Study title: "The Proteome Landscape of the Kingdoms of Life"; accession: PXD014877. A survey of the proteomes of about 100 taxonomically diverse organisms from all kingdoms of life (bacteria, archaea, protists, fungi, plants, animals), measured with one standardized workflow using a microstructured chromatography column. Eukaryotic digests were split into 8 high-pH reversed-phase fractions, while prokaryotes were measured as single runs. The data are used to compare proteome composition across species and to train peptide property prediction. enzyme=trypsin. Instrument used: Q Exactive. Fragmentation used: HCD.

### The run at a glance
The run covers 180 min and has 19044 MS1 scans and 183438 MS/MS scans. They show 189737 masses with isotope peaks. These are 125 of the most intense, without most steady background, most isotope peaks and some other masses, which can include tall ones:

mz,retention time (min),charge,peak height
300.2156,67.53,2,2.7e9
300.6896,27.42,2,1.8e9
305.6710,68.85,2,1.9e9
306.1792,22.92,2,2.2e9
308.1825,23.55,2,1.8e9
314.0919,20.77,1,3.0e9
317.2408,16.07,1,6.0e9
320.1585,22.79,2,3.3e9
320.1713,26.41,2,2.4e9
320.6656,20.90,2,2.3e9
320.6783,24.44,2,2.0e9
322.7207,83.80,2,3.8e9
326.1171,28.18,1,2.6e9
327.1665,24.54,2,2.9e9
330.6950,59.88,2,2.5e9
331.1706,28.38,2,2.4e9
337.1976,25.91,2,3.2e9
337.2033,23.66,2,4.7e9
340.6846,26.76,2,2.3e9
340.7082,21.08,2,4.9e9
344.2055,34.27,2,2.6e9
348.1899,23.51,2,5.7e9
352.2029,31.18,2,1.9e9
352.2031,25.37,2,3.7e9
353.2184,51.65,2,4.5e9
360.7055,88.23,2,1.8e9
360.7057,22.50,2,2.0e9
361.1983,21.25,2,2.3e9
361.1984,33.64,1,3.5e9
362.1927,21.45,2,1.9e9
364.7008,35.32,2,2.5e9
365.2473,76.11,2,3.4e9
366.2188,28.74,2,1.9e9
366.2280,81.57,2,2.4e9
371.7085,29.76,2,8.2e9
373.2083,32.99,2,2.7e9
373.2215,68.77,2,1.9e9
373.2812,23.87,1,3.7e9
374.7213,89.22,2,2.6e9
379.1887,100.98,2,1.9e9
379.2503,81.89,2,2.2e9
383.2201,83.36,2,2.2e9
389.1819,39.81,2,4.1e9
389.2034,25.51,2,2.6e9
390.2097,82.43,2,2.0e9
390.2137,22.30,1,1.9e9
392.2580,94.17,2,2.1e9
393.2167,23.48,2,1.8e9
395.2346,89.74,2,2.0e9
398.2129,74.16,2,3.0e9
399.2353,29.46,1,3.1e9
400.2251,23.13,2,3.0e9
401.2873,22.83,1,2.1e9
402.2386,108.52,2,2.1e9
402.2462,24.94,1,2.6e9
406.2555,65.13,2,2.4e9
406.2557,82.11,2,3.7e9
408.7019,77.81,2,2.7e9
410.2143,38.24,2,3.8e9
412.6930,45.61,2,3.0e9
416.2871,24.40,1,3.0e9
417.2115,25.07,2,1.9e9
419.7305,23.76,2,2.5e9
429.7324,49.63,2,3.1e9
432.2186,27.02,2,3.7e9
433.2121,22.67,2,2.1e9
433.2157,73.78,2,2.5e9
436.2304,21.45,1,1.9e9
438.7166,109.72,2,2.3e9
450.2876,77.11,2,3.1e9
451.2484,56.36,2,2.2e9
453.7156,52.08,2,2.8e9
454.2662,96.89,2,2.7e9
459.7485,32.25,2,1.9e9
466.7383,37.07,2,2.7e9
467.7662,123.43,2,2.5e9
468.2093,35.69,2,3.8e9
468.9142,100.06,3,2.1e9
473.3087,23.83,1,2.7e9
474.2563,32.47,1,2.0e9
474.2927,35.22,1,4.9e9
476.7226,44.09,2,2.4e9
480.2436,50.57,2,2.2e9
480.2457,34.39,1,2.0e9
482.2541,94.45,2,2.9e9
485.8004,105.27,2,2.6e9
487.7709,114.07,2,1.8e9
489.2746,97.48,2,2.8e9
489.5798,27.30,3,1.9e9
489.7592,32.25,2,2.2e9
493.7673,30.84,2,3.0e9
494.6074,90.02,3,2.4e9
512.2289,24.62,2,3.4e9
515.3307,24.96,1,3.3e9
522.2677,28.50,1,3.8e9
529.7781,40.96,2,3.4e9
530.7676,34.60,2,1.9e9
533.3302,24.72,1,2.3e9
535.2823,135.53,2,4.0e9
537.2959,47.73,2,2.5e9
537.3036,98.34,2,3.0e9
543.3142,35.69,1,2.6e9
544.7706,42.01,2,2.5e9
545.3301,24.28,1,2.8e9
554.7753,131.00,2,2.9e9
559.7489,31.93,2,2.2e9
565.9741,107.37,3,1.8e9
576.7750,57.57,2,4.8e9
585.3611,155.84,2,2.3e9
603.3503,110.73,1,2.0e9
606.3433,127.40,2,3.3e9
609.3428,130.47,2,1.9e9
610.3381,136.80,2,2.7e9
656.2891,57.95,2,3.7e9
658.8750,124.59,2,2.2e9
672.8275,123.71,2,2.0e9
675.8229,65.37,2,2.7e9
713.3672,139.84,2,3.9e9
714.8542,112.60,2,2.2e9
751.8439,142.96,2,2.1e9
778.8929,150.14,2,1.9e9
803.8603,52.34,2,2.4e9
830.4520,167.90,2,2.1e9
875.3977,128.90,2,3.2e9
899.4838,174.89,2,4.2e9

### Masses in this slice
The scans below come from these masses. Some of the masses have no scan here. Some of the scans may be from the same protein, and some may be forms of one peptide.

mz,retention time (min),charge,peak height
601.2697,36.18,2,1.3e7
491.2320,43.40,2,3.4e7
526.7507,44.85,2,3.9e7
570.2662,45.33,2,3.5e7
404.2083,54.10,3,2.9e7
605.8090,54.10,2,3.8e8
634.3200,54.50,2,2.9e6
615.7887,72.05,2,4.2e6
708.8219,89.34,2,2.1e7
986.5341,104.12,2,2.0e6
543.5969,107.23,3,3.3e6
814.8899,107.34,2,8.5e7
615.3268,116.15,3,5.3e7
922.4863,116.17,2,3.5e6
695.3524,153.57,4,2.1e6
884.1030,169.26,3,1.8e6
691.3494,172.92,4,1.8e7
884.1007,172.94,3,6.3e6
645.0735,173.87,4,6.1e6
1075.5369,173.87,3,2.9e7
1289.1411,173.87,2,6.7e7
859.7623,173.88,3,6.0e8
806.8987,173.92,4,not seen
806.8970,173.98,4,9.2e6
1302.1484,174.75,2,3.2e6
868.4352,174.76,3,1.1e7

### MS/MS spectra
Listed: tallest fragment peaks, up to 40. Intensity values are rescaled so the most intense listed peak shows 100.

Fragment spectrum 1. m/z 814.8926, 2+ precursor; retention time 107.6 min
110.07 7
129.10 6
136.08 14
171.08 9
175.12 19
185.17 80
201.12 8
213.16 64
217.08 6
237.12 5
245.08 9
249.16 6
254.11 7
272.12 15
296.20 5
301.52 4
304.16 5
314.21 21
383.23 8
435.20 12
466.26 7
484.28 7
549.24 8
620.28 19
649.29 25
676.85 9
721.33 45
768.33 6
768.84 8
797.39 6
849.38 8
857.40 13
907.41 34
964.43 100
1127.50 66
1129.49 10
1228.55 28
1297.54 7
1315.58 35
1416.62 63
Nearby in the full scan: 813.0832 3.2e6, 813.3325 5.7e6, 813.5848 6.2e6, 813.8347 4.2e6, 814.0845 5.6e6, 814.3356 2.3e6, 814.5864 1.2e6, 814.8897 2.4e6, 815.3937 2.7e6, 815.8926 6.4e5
Fragment assignments:
Y immonium 136.08
y1 175.12
a2 185.17
int. VT 201.12
b2 213.16
b3-H2O 296.20
y2 304.16
b3 314.21
b4-H2O 383.23
b5-H2O 484.28
y4 549.24
y5 620.28
y11-H2O++ 649.29
y6 721.33
y7 907.41
y8 964.43
y9 1127.50
y10 1228.55
y11 1315.58
y12 1416.62
Leading candidate: IVTSTYGWTANMER
Conf.: 99%

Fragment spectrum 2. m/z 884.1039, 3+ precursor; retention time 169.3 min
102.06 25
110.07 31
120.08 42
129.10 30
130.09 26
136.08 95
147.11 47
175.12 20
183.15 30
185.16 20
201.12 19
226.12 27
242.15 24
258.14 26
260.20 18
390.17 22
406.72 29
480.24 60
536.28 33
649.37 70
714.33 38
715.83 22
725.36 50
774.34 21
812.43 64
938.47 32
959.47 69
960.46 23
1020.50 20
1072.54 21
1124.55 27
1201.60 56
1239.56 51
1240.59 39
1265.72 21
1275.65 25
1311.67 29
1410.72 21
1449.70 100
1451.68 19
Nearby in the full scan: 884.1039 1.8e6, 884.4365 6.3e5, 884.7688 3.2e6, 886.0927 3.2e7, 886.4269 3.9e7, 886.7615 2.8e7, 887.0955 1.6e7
Fragment assignments:
E immonium 102.06
H immonium 110.07
y1-H2O 129.10
y1-NH3 130.09
Y immonium 136.08
y1 147.11
int. QL 242.15
y2 260.20
int. M(ox)IE 390.17
b7++ 406.72
b8++ 480.24
b5 536.28
b6 649.37
y11++ 725.36
b7 812.43
y7 938.47
b8 959.47
b9 1072.54
y8 1124.55
b10 1201.60
y9 1239.56
y11 1449.70
Leading candidate: HGLEVIYM(ox)IEPIDE(cam)YC(cam)VQQLK
Conf.: 70%
Close rivals: other, 30%

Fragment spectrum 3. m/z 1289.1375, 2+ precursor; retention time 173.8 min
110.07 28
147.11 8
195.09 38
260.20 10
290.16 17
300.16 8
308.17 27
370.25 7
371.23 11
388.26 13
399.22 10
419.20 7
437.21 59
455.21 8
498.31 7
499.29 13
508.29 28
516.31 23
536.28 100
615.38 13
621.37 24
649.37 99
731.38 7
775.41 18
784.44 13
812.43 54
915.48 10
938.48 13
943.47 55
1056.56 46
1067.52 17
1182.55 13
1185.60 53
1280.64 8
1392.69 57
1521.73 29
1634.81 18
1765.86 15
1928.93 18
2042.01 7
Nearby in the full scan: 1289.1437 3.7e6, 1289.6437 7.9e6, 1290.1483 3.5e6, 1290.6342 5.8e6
Fragment assignments:
H immonium 110.07
y1 147.11
b2 195.09
y2 260.20
b3-H2O 290.16
int. GLE 300.16
b3 308.17
y3-NH3 371.23
y3 388.26
int. GLEV 399.22
b4-H2O 419.20
b4 437.21
int. EPID 455.21
y4-H2O 498.31
y4-NH3 499.29
a5 508.29
y4 516.31
b5 536.28
y5 615.38
a6 621.37
b6 649.37
y6 775.41
a7 784.44
b7 812.43
a8 915.48
y7 938.48
b8 943.47
b9 1056.56
y8 1067.52
y9 1182.55
b10 1185.60
precursor-NH3++ 1280.64
y11 1392.69
y12 1521.73
y13 1634.81
y14 1765.86
y15 1928.93
y16 2042.01
Leading candidate: HGLEVIYMIEPIDEYC(cam)VQQLK
Conf.: 99%

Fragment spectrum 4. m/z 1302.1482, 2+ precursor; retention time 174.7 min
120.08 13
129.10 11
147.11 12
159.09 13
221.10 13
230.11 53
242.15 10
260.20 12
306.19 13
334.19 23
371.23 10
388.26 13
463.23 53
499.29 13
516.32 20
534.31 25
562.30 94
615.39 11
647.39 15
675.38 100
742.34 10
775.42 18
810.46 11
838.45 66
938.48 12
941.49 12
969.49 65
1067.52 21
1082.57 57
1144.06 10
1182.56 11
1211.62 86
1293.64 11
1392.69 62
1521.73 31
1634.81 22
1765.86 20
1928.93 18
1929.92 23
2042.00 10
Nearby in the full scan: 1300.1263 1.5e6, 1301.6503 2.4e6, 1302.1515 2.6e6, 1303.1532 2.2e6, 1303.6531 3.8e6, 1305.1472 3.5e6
Compared with scan 3, this peptide measures about 26.02 Da heavier. The peaks in common include that scan's y8, y9, y11, y12, y13, y14, y15 and y16. Shifted by that mass: that scan's b2 to 221.10, b3 to 334.19, b4 to 463.23, b5 to 562.30, b6 to 675.38.
Fragment assignments:
y1-H2O 129.10
y1 147.11
b2 221.10
int. QL 242.15
y2 260.20
a3 306.19
b3 334.19
y3-NH3 371.23
y3 388.26
b4 463.23
y4-NH3 499.29
y4 516.32
a5 534.31
b5 562.30
a6 647.39
b6 675.38
y6 775.42
b7 838.45
y7 938.48
a8 941.49
b8 969.49
y8 1067.52
b9 1082.57
y9 1182.56
b10 1211.62
precursor-NH3++ 1293.64
y11 1392.69
y12 1521.73
y13 1634.81
y14 1765.86
y15 1928.93
y15 13C 1929.92
y16 2042.00
Leading candidate: (+26)-HGLEVIYMIEPIDEYC(cam)VQQLK
Conf.: 85%
Close rivals: other, 15%

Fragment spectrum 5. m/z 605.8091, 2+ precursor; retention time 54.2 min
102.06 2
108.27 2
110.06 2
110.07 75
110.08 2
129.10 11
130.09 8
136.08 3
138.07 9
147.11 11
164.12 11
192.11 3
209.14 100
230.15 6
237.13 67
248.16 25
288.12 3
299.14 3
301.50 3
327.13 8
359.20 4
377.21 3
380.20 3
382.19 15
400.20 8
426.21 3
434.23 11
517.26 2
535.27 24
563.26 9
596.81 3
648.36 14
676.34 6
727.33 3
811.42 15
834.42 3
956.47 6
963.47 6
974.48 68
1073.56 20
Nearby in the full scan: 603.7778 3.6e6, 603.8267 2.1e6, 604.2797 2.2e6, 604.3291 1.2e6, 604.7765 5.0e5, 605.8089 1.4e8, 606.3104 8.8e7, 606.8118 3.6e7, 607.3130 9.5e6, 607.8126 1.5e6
Fragment assignments:
E immonium 102.06
H immonium 110.07
y1-H2O 129.10
y1-NH3 130.09
Y immonium 136.08
y1 147.11
a2 209.14
y2-H2O 230.15
b2 237.13
y2 248.16
int. TGE 288.12
int. YY-CO 299.14
int. YY 327.13
y3-H2O 359.20
y3 377.21
b6-H2O++ 380.20
b3-H2O 382.19
b3 400.20
int. VYY 426.21
y4 434.23
y5-H2O 517.26
y5 535.27
b4 563.26
precursor-H2O++ 596.81
y6 648.36
b5 676.34
y7 811.42
b7 834.42
y8-H2O 956.47
b8 963.47
y8 974.48
y9 1073.56
Leading candidate: HVYYITGETK
Conf.: 99%

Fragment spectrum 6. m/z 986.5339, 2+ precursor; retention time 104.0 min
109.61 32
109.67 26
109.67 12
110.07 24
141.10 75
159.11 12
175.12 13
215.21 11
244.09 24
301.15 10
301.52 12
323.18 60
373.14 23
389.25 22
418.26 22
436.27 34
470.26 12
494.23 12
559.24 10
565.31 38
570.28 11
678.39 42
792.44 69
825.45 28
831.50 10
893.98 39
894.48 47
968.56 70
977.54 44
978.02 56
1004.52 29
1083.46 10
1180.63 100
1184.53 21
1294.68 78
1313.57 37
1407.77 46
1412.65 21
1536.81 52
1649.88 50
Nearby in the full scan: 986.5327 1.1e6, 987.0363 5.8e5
Fragment assignments:
H immonium 110.07
y1 175.12
b2 323.18
y3 389.25
b3-H2O 418.26
b3 436.27
int. LEIN 470.26
b4 565.31
b5 678.39
b6 792.44
y14++ 825.45
y7 831.50
y15++ 893.98
y15++ 13C 894.48
y8 968.56
precursor-H2O++ 977.54
precursor-NH3++ 978.02
b8 1004.52
y10 1180.63
y11 1294.68
y12 1407.77
y13 1536.81
y14 1649.88
Leading candidate: K(cam)HLEINPDHSIIETLR
Conf.: 80%
Close rivals: (cam)-KHLEINPDHSIIETLR, 10%; other, 10%
Positional isomers that this scan does not fully resolve.

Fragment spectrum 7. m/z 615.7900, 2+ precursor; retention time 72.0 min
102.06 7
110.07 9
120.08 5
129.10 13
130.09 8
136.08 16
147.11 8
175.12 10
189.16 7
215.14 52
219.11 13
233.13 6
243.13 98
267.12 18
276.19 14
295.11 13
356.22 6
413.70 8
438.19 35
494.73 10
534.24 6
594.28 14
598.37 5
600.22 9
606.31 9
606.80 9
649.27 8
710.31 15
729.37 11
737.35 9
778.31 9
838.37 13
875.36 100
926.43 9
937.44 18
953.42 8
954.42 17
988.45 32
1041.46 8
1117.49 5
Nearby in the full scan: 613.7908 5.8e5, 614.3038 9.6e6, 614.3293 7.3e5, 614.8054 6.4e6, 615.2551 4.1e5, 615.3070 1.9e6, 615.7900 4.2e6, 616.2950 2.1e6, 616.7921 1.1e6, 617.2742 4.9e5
Fragment assignments:
E immonium 102.06
y1-H2O 129.10
y1-NH3 130.09
y1 147.11
a2 215.14
b2 243.13
b3 356.22
y7++ 438.19
y8++ 494.73
y4 534.24
int. PEDEE 600.22
y5 649.27
y6 778.31
y7 875.36
y8 988.45
y9 1117.49
Leading candidate: LELPEDEEEK
Conf.: 99%

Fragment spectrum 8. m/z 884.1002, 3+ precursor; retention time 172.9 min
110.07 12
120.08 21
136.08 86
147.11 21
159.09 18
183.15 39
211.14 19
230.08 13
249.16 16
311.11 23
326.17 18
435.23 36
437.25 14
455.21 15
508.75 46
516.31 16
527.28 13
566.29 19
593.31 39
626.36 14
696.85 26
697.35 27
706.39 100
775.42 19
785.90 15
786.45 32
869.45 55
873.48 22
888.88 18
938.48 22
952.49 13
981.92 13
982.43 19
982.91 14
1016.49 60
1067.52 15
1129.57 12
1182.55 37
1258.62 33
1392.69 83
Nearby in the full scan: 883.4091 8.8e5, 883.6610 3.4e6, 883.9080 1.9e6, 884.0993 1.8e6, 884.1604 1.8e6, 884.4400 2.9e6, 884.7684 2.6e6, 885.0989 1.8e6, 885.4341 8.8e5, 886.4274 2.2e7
Relative to scan 3, this peptide measures about 73.02 Da heavier. The peaks in common include that scan's y1, y4, y6, y7, y8, y9 and y11. Moved by the same mass: that scan's b8 to 1016.49, b9 to 1129.57, b10 to 1258.62.
Fragment assignments:
H immonium 110.07
Y immonium 136.08
y1 147.11
int. PI-CO 183.15
int. PI 211.14
int. YM(ox) 311.11
int. PID 326.17
b7++ 435.23
int. EPID 455.21
b8++ 508.75
y4 516.31
b5 593.31
y11++ 696.85
y11++ 13C 697.35
b6 706.39
y6 775.42
b7 869.45
y7 938.48
b8-CH4SO 952.49
b8 1016.49
y8 1067.52
b9 1129.57
y9 1182.55
b10 1258.62
y11 1392.69
Leading candidate: H(cam)GLEVIYM(ox)IEPIDEYC(cam)VQQLK
Conf.: 55%
Close rivals: HGLE(cam)VIYM(ox)IEPIDEYC(cam)VQQLK, 15%; (cam)-HGLEVIYM(ox)IEPIDEYC(cam)VQQLK, 5%; other, 25%
Positional isomers that this scan does not fully resolve.

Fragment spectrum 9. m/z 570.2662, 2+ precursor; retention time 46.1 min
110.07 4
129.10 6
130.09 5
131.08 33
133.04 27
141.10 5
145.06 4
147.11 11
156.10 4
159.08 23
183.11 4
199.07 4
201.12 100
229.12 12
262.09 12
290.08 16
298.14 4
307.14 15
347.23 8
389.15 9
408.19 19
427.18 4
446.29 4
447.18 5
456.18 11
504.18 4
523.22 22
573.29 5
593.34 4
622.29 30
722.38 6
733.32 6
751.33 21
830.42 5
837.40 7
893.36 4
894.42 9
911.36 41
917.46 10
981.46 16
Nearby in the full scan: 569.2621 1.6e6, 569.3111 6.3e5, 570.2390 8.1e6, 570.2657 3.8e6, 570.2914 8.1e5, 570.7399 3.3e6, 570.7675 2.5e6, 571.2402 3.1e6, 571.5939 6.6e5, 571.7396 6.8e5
Fragment assignments:
y1-H2O 129.10
y1-NH3 130.09
a2 131.08
y1 147.11
b2 159.08
y3 347.23
y4 446.29
y5 593.34
y6 722.38
y7 837.40
y9-CH4SO 917.46
y9 981.46
Leading candidate: SASGDEM(ox)VSLK
Conf.: 99%

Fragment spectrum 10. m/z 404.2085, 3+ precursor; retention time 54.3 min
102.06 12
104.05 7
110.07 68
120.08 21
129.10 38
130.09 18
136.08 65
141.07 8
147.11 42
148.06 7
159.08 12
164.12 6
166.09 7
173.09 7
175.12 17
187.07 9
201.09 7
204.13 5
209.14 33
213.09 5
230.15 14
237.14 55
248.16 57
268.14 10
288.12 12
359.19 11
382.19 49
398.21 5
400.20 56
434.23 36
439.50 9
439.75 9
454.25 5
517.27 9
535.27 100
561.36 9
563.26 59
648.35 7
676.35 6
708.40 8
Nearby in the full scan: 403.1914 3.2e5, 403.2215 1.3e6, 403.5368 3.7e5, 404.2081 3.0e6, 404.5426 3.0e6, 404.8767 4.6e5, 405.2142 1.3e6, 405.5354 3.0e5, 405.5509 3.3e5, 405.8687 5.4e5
Same neutral mass as scan 5, in a different charge state and at about the same time. The peaks in common include that scan's b3, b4, b5, y1, y2, y4, y5 and y6.
Fragment assignments:
E immonium 102.06
H immonium 110.07
y1-H2O 129.10
y1-NH3 130.09
Y immonium 136.08
int. TG-H2O 141.07
y1 147.11
int. TG 159.08
int. GE 187.07
a2 209.14
y2-H2O 230.15
b2 237.14
y2 248.16
y5++ 268.14
int. TGE 288.12
y3-H2O 359.19
b3-H2O 382.19
precursor-H2O+++ 398.21
b3 400.20
y4 434.23
y5-H2O 517.27
y5 535.27
b4 563.26
y6 648.35
b5 676.35
Leading candidate: HVYYITGETK
Conf.: 99%

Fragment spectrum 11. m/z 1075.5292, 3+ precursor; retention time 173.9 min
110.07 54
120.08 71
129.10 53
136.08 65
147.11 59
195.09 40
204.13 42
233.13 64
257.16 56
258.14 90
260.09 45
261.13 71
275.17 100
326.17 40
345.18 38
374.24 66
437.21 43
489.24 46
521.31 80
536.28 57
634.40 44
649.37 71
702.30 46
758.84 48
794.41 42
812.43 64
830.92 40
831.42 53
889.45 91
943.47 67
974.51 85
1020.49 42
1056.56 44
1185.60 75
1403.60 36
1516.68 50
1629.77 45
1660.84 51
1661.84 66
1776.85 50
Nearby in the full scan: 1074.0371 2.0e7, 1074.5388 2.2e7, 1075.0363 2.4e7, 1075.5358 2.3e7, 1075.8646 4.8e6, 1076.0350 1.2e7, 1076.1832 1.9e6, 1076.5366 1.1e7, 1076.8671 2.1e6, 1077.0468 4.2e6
Fragment assignments:
H immonium 110.07
F immonium 120.08
y1-H2O 129.10
Y immonium 136.08
y1 147.11
b2 195.09
y2 204.13
int. PID 326.17
b4 437.21
b5 536.28
b6 649.37
y6 794.41
b7 812.43
b8 943.47
y16++ 1020.49
b9 1056.56
b10 1185.60
Leading candidate: HGLEVIYMIEPIDEYC(cam)VQQLK(cam)EFEGK
Conf.: 30%
Close rivals: other, 70%

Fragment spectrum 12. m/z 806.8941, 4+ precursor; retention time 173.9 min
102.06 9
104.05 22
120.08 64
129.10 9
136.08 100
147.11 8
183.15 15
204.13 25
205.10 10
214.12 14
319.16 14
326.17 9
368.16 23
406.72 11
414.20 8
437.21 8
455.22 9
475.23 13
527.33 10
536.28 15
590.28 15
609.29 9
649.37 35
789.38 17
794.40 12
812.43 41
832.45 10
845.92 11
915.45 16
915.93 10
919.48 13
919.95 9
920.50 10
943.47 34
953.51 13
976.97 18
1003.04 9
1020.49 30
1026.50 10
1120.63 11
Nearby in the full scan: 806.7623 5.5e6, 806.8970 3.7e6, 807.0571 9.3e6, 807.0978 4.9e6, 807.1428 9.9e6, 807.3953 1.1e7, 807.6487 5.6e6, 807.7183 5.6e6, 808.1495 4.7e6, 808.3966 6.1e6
Fragment assignments:
E immonium 102.06
M immonium 104.05
F immonium 120.08
y1-H2O 129.10
Y immonium 136.08
y1 147.11
y2 204.13
int. PID 326.17
b7++ 406.72
b4 437.21
int. EPID 455.22
b5 536.28
y5 609.29
b6 649.37
y6 794.40
b7 812.43
b8 943.47
y16++ 1020.49
Leading candidate: HGLEVIYMIEPIDEYC(cam)VQQLK(cam)EFEGK
Conf.: 40%
Close rivals: other, 60%

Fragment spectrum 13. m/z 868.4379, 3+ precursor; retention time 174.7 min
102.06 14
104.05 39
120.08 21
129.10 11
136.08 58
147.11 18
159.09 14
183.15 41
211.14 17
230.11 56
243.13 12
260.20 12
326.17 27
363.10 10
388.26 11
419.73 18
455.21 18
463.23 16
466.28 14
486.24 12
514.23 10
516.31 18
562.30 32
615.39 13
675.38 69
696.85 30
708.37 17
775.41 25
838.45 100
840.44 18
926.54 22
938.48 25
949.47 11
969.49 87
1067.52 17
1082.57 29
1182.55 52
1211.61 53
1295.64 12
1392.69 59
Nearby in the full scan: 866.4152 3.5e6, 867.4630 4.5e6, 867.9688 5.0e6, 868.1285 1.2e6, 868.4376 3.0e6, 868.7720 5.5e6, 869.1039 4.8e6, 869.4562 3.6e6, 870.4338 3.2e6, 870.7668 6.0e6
Fragment assignments:
E immonium 102.06
M immonium 104.05
y1-H2O 129.10
Y immonium 136.08
y1 147.11
int. PI-CO 183.15
int. PI 211.14
int. LE 243.13
y2 260.20
int. PID 326.17
y3 388.26
b7++ 419.73
int. EPID 455.21
b4 463.23
y4 516.31
b5 562.30
y5 615.39
b6 675.38
y11++ 696.85
y6 775.41
b7 838.45
y7 938.48
b8 969.49
y8 1067.52
b9 1082.57
y9 1182.55
b10 1211.61
y10 1295.64
y11 1392.69
Leading candidate: (+26)-HGLEVIYMIEPIDEYC(cam)VQQLK
Conf.: 40%
Close rivals: other, 60%

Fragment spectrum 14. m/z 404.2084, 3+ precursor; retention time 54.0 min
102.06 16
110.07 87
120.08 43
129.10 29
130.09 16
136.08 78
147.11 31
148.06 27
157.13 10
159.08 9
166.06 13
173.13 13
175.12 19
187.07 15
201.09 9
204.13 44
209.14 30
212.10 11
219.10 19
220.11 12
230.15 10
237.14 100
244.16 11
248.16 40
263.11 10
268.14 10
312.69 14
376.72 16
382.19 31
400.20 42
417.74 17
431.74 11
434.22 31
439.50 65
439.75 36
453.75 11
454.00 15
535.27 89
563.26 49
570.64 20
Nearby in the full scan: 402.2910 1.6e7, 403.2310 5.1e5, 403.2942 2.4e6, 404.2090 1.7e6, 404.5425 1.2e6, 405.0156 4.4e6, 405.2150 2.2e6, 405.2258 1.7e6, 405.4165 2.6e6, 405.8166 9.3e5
The same neutral mass as scan 5, in a different charge state and at about the same time. The peaks in common include that scan's b2, b3, b4, y1, y2, y4 and y5.
Fragment assignments:
E immonium 102.06
H immonium 110.07
y1-H2O 129.10
y1-NH3 130.09
Y immonium 136.08
y1 147.11
int. TG 159.08
int. GE 187.07
a2 209.14
y2-H2O 230.15
b2 237.14
y2 248.16
y5++ 268.14
b3-H2O 382.19
b3 400.20
y4 434.22
y5 535.27
b4 563.26
Leading candidate: HVYYITGETK
Conf.: 99%

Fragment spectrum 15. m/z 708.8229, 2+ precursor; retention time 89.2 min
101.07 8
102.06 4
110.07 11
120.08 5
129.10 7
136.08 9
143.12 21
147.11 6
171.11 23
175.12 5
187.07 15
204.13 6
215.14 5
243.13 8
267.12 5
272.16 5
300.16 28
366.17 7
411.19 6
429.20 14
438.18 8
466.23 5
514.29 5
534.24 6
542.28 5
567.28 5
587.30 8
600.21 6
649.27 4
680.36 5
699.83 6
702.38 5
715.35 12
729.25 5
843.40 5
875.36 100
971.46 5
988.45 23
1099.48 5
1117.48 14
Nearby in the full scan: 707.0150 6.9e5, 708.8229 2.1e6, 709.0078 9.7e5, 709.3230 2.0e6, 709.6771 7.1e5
Against scan 7, this peptide measures about 186.07 Da heavier. Recurring here: scan 7's y1, y4, y5, y7, y7++, y8 and y9. Shifted by that mass: scan 7's b2 to 429.20 (b4 here), b3 to 542.28 (b5 here).
Fragment assignments:
a1 102.06
y1-H2O 129.10
int. GL-CO 143.12
y1 147.11
int. GL 171.11
b2 187.07
int. LE-CO 215.14
int. LE 243.13
a3 272.16
b3 300.16
b4-H2O 411.19
b4 429.20
y7++ 438.18
a5 514.29
y4 534.24
b5 542.28
y5 649.27
int. PEDEEE 729.25
y7 875.36
y8 988.45
y9-H2O 1099.48
y9 1117.48
Leading candidate: EGLELPEDEEEK
Conf.: 99%

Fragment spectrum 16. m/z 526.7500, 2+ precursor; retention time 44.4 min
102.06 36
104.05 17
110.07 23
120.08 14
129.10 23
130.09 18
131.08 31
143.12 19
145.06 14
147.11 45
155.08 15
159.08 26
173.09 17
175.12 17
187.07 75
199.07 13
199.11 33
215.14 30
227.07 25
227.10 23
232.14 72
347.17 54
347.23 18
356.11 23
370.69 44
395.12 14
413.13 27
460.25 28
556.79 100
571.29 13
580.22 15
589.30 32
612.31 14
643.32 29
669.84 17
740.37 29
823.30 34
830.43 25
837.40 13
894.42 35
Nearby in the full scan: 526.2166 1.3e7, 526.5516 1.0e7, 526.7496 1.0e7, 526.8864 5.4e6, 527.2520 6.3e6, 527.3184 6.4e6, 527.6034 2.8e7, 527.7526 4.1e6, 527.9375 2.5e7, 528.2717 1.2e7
Compared with scan 9, the neutral mass is about 87.03 Da lighter. Recurring here: scan 9's y1, y3 and y7. Shifted by that mass: scan 9's y9 to 894.42 (y8 here).
Fragment assignments:
E immonium 102.06
M immonium 104.05
y1-H2O 129.10
y1-NH3 130.09
a2 131.08
y1 147.11
b2 159.08
y3 347.23
y8-CH4SO 830.43
y7 837.40
y8 894.42
Leading candidate: ASGDEM(ox)VSLK
Conf.: 80%
Close rivals: other, 20%

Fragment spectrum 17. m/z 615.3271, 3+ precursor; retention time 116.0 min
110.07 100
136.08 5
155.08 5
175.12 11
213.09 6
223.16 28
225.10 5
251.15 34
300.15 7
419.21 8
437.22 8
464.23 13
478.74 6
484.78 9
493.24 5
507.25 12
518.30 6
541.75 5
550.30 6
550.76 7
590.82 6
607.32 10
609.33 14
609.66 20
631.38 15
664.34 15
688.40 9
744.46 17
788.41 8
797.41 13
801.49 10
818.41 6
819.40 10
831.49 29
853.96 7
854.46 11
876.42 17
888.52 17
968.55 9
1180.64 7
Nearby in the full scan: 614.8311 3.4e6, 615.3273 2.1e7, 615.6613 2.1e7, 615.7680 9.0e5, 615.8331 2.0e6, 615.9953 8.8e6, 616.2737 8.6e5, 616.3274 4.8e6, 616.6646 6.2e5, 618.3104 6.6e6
Fragment assignments:
H immonium 110.07
y1 175.12
int. PD 213.09
a2 223.16
int. HS 225.10
b2 251.15
int. LE(cam) 300.15
b3-H2O 419.21
b3 437.22
y8++ 484.78
b8++ 507.25
y4 518.30
b9-H2O++ 541.75
b4 550.30
b9++ 550.76
y10++ 590.82
precursor-H2O+++ 609.33
precursor-NH3+++ 609.66
y5 631.38
b5 664.34
y6 744.46
y13-H2O++ 788.41
y13++ 797.41
y7 831.49
y14++ 853.96
y14++ 13C 854.46
b7 876.42
y8 968.55
y10 1180.64
Leading candidate: HLE(cam)INPDHSIIETLR
Conf.: 90%

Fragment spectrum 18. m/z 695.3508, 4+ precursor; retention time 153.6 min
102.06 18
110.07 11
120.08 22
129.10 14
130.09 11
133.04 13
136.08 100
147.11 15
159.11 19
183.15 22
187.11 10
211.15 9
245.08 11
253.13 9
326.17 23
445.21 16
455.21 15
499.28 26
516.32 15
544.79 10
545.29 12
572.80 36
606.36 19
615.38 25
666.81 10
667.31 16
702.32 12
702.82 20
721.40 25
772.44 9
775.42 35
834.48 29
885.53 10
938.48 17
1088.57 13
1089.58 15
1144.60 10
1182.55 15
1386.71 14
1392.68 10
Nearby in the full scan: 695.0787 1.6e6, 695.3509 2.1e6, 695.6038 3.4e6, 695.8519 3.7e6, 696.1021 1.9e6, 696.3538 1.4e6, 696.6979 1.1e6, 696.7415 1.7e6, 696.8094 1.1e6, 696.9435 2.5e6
Fragment assignments:
E immonium 102.06
H immonium 110.07
y1-H2O 129.10
y1-NH3 130.09
C(cam) immonium 133.04
Y immonium 136.08
y1 147.11
int. PI-CO 183.15
int. PI 211.15
int. DE 245.08
int. PID 326.17
int. EPID 455.21
b8++ 499.28
y4 516.32
b9++ 572.80
y5 615.38
b6 721.40
y6 775.42
b7 834.48
y7 938.48
y9 1182.55
b11 1386.71
y11 1392.68
Leading candidate: KH(cam)GLEVIYM(ox)IEPIDEYC(cam)VQQLK
Conf.: 40%
Close rivals: K(cam)HGLEVIYM(ox)IEPIDEYC(cam)VQQLK, 20%; KHGLE(cam)VIYM(ox)IEPIDEYC(cam)VQQLK, 10%; (cam)-KHGLEVIYM(ox)IEPIDEYC(cam)VQQLK, 5%; other, 25%
Positional isomers that this scan does not fully resolve.

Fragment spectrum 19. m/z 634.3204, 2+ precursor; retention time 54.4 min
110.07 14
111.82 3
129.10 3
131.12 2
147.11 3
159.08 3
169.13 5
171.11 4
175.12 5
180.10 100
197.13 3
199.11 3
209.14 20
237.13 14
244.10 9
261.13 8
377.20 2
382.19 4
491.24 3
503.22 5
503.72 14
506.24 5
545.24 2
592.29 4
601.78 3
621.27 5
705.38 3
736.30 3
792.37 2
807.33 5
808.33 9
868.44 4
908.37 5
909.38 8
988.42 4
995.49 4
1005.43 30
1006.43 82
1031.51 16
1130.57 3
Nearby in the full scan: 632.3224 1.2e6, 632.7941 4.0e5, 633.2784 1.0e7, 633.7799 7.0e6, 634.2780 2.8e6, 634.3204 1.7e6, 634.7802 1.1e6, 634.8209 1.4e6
Relative to scan 10, this peptide measures about 57.02 Da heavier. The peaks in common include that scan's b2 and y1. Moved by the same mass: scan 10's y4 to 491.24, y5 to 592.29, y6 to 705.38.
Fragment assignments:
H immonium 110.07
y1-H2O 129.10
y1 147.11
a2 209.14
b2 237.13
b3-H2O 382.19
y4 491.24
y5 592.29
y6 705.38
y7 868.44
y8 1031.51
y9 1130.57
Leading candidate: HVYYITGE(cam)TK
Conf.: 70%
Close rivals: other, 30%

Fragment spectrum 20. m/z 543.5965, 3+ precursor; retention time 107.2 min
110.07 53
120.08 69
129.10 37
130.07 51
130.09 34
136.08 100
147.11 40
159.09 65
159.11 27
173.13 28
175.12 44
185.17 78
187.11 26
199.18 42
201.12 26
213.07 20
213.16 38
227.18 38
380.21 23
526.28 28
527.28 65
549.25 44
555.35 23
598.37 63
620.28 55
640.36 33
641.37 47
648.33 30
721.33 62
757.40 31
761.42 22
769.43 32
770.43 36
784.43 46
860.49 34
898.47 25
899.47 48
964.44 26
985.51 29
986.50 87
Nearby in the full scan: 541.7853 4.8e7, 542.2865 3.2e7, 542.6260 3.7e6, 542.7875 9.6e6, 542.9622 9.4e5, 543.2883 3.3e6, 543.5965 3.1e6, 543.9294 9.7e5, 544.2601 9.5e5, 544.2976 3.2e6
The same neutral mass as scan 1, in a different charge state and at about the same time. Recurring here: scan 1's b2, y1, y4, y5, y6 and y8.
Fragment assignments:
Y immonium 136.08
W immonium 159.09
y1 175.12
a2 185.17
b2 213.16
y4 549.25
y5 620.28
y6 721.33
y8 964.44
Leading candidate: IVTSTYGWTANMER
Conf.: 90%

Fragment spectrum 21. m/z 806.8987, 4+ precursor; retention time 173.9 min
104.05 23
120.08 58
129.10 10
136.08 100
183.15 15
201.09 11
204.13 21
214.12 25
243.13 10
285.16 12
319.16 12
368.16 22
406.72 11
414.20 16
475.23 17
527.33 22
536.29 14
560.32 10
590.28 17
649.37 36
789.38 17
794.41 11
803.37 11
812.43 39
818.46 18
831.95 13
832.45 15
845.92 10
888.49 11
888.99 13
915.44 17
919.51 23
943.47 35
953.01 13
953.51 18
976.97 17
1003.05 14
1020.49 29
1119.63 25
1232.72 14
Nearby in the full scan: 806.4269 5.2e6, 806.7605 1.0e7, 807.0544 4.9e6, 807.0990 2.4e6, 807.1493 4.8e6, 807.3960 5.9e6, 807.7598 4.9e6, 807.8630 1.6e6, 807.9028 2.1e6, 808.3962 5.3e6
Fragment assignments:
M immonium 104.05
F immonium 120.08
y1-H2O 129.10
Y immonium 136.08
y2 204.13
int. LE 243.13
b7++ 406.72
b5 536.29
b6 649.37
y6 794.41
b7 812.43
b8 943.47
y16++ 1020.49
Leading candidate: HGLEVIYMIEPIDEYC(cam)VQQLK(cam)EFEGK
Conf.: 30%
Close rivals: other, 70%

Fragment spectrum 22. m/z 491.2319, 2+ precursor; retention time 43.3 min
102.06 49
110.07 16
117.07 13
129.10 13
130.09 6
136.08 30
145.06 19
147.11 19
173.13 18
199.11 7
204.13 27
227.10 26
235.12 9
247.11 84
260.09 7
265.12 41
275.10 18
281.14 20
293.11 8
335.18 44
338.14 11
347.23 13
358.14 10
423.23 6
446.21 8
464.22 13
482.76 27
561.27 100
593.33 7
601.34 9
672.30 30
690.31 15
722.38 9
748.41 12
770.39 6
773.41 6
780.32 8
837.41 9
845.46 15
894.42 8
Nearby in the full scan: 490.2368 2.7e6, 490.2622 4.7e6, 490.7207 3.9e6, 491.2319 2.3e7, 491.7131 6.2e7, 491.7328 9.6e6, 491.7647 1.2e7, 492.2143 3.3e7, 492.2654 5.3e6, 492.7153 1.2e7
Compared with scan 9, this peptide measures about 158.07 Da lighter. Shared peaks include scan 9's y1, y3, y5, y6 and y7.
Fragment assignments:
E immonium 102.06
a2 117.07
y1-H2O 129.10
y1-NH3 130.09
b2 145.06
y1 147.11
b3 260.09
y3 347.23
y5 593.33
y6 722.38
y7-CH4SO 773.41
y7 837.41
y8 894.42
Leading candidate: SGDEM(ox)VSLK
Conf.: 90%

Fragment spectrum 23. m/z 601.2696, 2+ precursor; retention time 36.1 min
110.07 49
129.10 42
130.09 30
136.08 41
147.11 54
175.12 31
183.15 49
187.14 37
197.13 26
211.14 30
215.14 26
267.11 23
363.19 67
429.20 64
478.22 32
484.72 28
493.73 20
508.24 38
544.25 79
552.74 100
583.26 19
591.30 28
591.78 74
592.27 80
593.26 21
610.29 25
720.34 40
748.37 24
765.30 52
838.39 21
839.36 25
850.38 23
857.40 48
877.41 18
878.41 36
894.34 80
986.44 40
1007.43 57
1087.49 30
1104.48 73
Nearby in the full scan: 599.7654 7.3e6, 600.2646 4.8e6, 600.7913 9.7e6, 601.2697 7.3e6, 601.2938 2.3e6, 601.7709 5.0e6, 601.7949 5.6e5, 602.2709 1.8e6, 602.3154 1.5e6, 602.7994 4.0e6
Fragment assignments:
y1 175.12
y4 478.22
y10++ 552.74
precursor-H2O++ 592.27
y5 593.26
y7 765.30
y8 894.34
y9 1007.43
y10 1104.48
Leading candidate: PPLEGDDDTSR
Conf.: 99%

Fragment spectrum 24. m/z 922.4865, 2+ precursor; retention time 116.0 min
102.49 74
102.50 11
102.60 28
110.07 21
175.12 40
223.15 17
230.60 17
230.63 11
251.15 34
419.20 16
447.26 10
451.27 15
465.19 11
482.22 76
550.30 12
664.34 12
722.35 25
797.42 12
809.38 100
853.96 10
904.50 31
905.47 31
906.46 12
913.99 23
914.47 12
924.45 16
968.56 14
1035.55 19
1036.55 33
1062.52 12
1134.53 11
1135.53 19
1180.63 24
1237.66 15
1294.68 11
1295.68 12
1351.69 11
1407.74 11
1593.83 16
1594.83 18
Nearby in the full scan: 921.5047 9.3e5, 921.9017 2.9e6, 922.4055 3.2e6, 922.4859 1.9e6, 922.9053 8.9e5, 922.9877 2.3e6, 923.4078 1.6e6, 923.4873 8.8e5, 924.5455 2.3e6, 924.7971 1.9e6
Same neutral mass as scan 17, at another charge and at about the same time. Recurring here: scan 17's b2, b4, b5, y1, y8, y10, y13++ and y14++.
Fragment assignments:
H immonium 110.07
y1 175.12
a2 223.15
b2 251.15
b3-H2O 419.20
int. HSII 451.27
b4 550.30
b5 664.34
y13++ 797.42
y14++ 853.96
y8 968.56
y10 1180.63
y11 1294.68
y11 13C 1295.68
y13 1593.83
y13 13C 1594.83
Leading candidate: HLE(cam)INPDHSIIETLR
Conf.: 75%
Close rivals: other, 25%

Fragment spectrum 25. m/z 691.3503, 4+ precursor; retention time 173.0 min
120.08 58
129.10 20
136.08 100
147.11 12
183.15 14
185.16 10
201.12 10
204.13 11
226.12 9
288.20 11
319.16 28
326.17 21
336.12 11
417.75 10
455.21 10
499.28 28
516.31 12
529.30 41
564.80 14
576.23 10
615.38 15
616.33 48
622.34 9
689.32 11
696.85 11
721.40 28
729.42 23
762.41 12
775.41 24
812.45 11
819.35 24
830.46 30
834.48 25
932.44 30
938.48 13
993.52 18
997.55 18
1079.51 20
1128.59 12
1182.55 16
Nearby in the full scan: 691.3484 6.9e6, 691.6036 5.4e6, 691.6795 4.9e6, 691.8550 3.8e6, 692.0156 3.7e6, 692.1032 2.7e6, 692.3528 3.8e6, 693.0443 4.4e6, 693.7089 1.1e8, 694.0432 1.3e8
Fragment assignments:
y1-H2O 129.10
Y immonium 136.08
y1 147.11
int. PID 326.17
b7++ 417.75
int. EPID 455.21
b8++ 499.28
y4 516.31
b9++ 564.80
y5 615.38
b5 622.34
y11++ 696.85
b6 721.40
y6 775.41
b7 834.48
y7 938.48
b8 997.55
b9 1128.59
y9 1182.55
Leading candidate: KH(cam)GLEVIYMIEPIDEYC(cam)VQQLK
Conf.: 40%
Close rivals: K(cam)HGLEVIYMIEPIDEYC(cam)VQQLK, 20%; KHGLE(cam)VIYMIEPIDEYC(cam)VQQLK, 10%; other, 30%
Positional isomers that this scan does not fully resolve.

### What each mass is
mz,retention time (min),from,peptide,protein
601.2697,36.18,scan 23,PPLEGDDDTSR,HSP90AA1 (or a close relative)
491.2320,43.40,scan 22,SGDEM(ox)VSLK,HSP90AA1 (or a close relative)
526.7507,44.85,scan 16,ASGDEM(ox)VSLK (uncertain),"HSP90AA1 (or a close relative), if the peptide is right"
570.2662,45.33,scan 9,SASGDEM(ox)VSLK,HSP90AA1 (or a close relative)
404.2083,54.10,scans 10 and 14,HVYYITGETK,HSP90AA1
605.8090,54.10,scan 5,HVYYITGETK,HSP90AA1
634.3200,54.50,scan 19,HVYYITGE(cam)TK (uncertain),"HSP90AA1, if the peptide is right"
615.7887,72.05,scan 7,LELPEDEEEK,HSP90AA1 (or a close relative)
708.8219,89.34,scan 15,EGLELPEDEEEK,HSP90AA1 (or a close relative)
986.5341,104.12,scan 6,K(cam)HLEINPDHSIIETLR (site uncertain),HSP90AA1
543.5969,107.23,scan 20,IVTSTYGWTANMER,HSP90AA1 (or a close relative)
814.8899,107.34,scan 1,IVTSTYGWTANMER,HSP90AA1 (or a close relative)
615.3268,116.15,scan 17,HLE(cam)INPDHSIIETLR,HSP90AA1
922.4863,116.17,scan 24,HLE(cam)INPDHSIIETLR (uncertain),"HSP90AA1, if the peptide is right"
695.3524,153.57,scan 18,KH(cam)GLEVIYM(ox)IEPIDEYC(cam)VQQLK (only a guess),"HSP90AA1, if the peptide is right"
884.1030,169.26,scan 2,HGLEVIYM(ox)IEPIDE(cam)YC(cam)VQQLK (uncertain),"HSP90AA1, if the peptide is right"
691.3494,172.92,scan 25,KH(cam)GLEVIYMIEPIDEYC(cam)VQQLK (only a guess),"HSP90AA1, if the peptide is right"
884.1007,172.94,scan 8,H(cam)GLEVIYM(ox)IEPIDEYC(cam)VQQLK (uncertain),"HSP90AA1, if the peptide is right"
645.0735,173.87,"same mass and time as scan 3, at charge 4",HGLEVIYMIEPIDEYC(cam)VQQLK,HSP90AA1
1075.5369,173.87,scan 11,HGLEVIYMIEPIDEYC(cam)VQQLK(cam)EFEGK (only a guess),"HSP90AA1, if the peptide is right"
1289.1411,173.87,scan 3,HGLEVIYMIEPIDEYC(cam)VQQLK,HSP90AA1
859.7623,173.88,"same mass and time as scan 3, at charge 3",HGLEVIYMIEPIDEYC(cam)VQQLK,HSP90AA1
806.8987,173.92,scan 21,HGLEVIYMIEPIDEYC(cam)VQQLK(cam)EFEGK (only a guess),"HSP90AA1, if the peptide is right"
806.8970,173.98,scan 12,HGLEVIYMIEPIDEYC(cam)VQQLK(cam)EFEGK (only a guess),"HSP90AA1, if the peptide is right"
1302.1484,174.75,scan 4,(+26)-HGLEVIYMIEPIDEYC(cam)VQQLK,HSP90AA1
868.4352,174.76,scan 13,(+26)-HGLEVIYMIEPIDEYC(cam)VQQLK (only a guess),"HSP90AA1, if the peptide is right"

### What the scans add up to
- Scans 1, 3, 4, 5, 6, 7, 9, 10, 14, 15, 17, 20, 22 and 23: 10 peptides of Heat shock protein HSP 90-alpha (HSP90AA1, P11501). These scans cover residues 464-474, 486-495, 510-530, 543-554, 595-608, 628-643 and 713-723 of its 728 residues. 6 of the peptides could also come from a close relative. Scans 2, 8, 11, 12, 13, 16, 18, 19, 21, 24 and 25 may belong here too.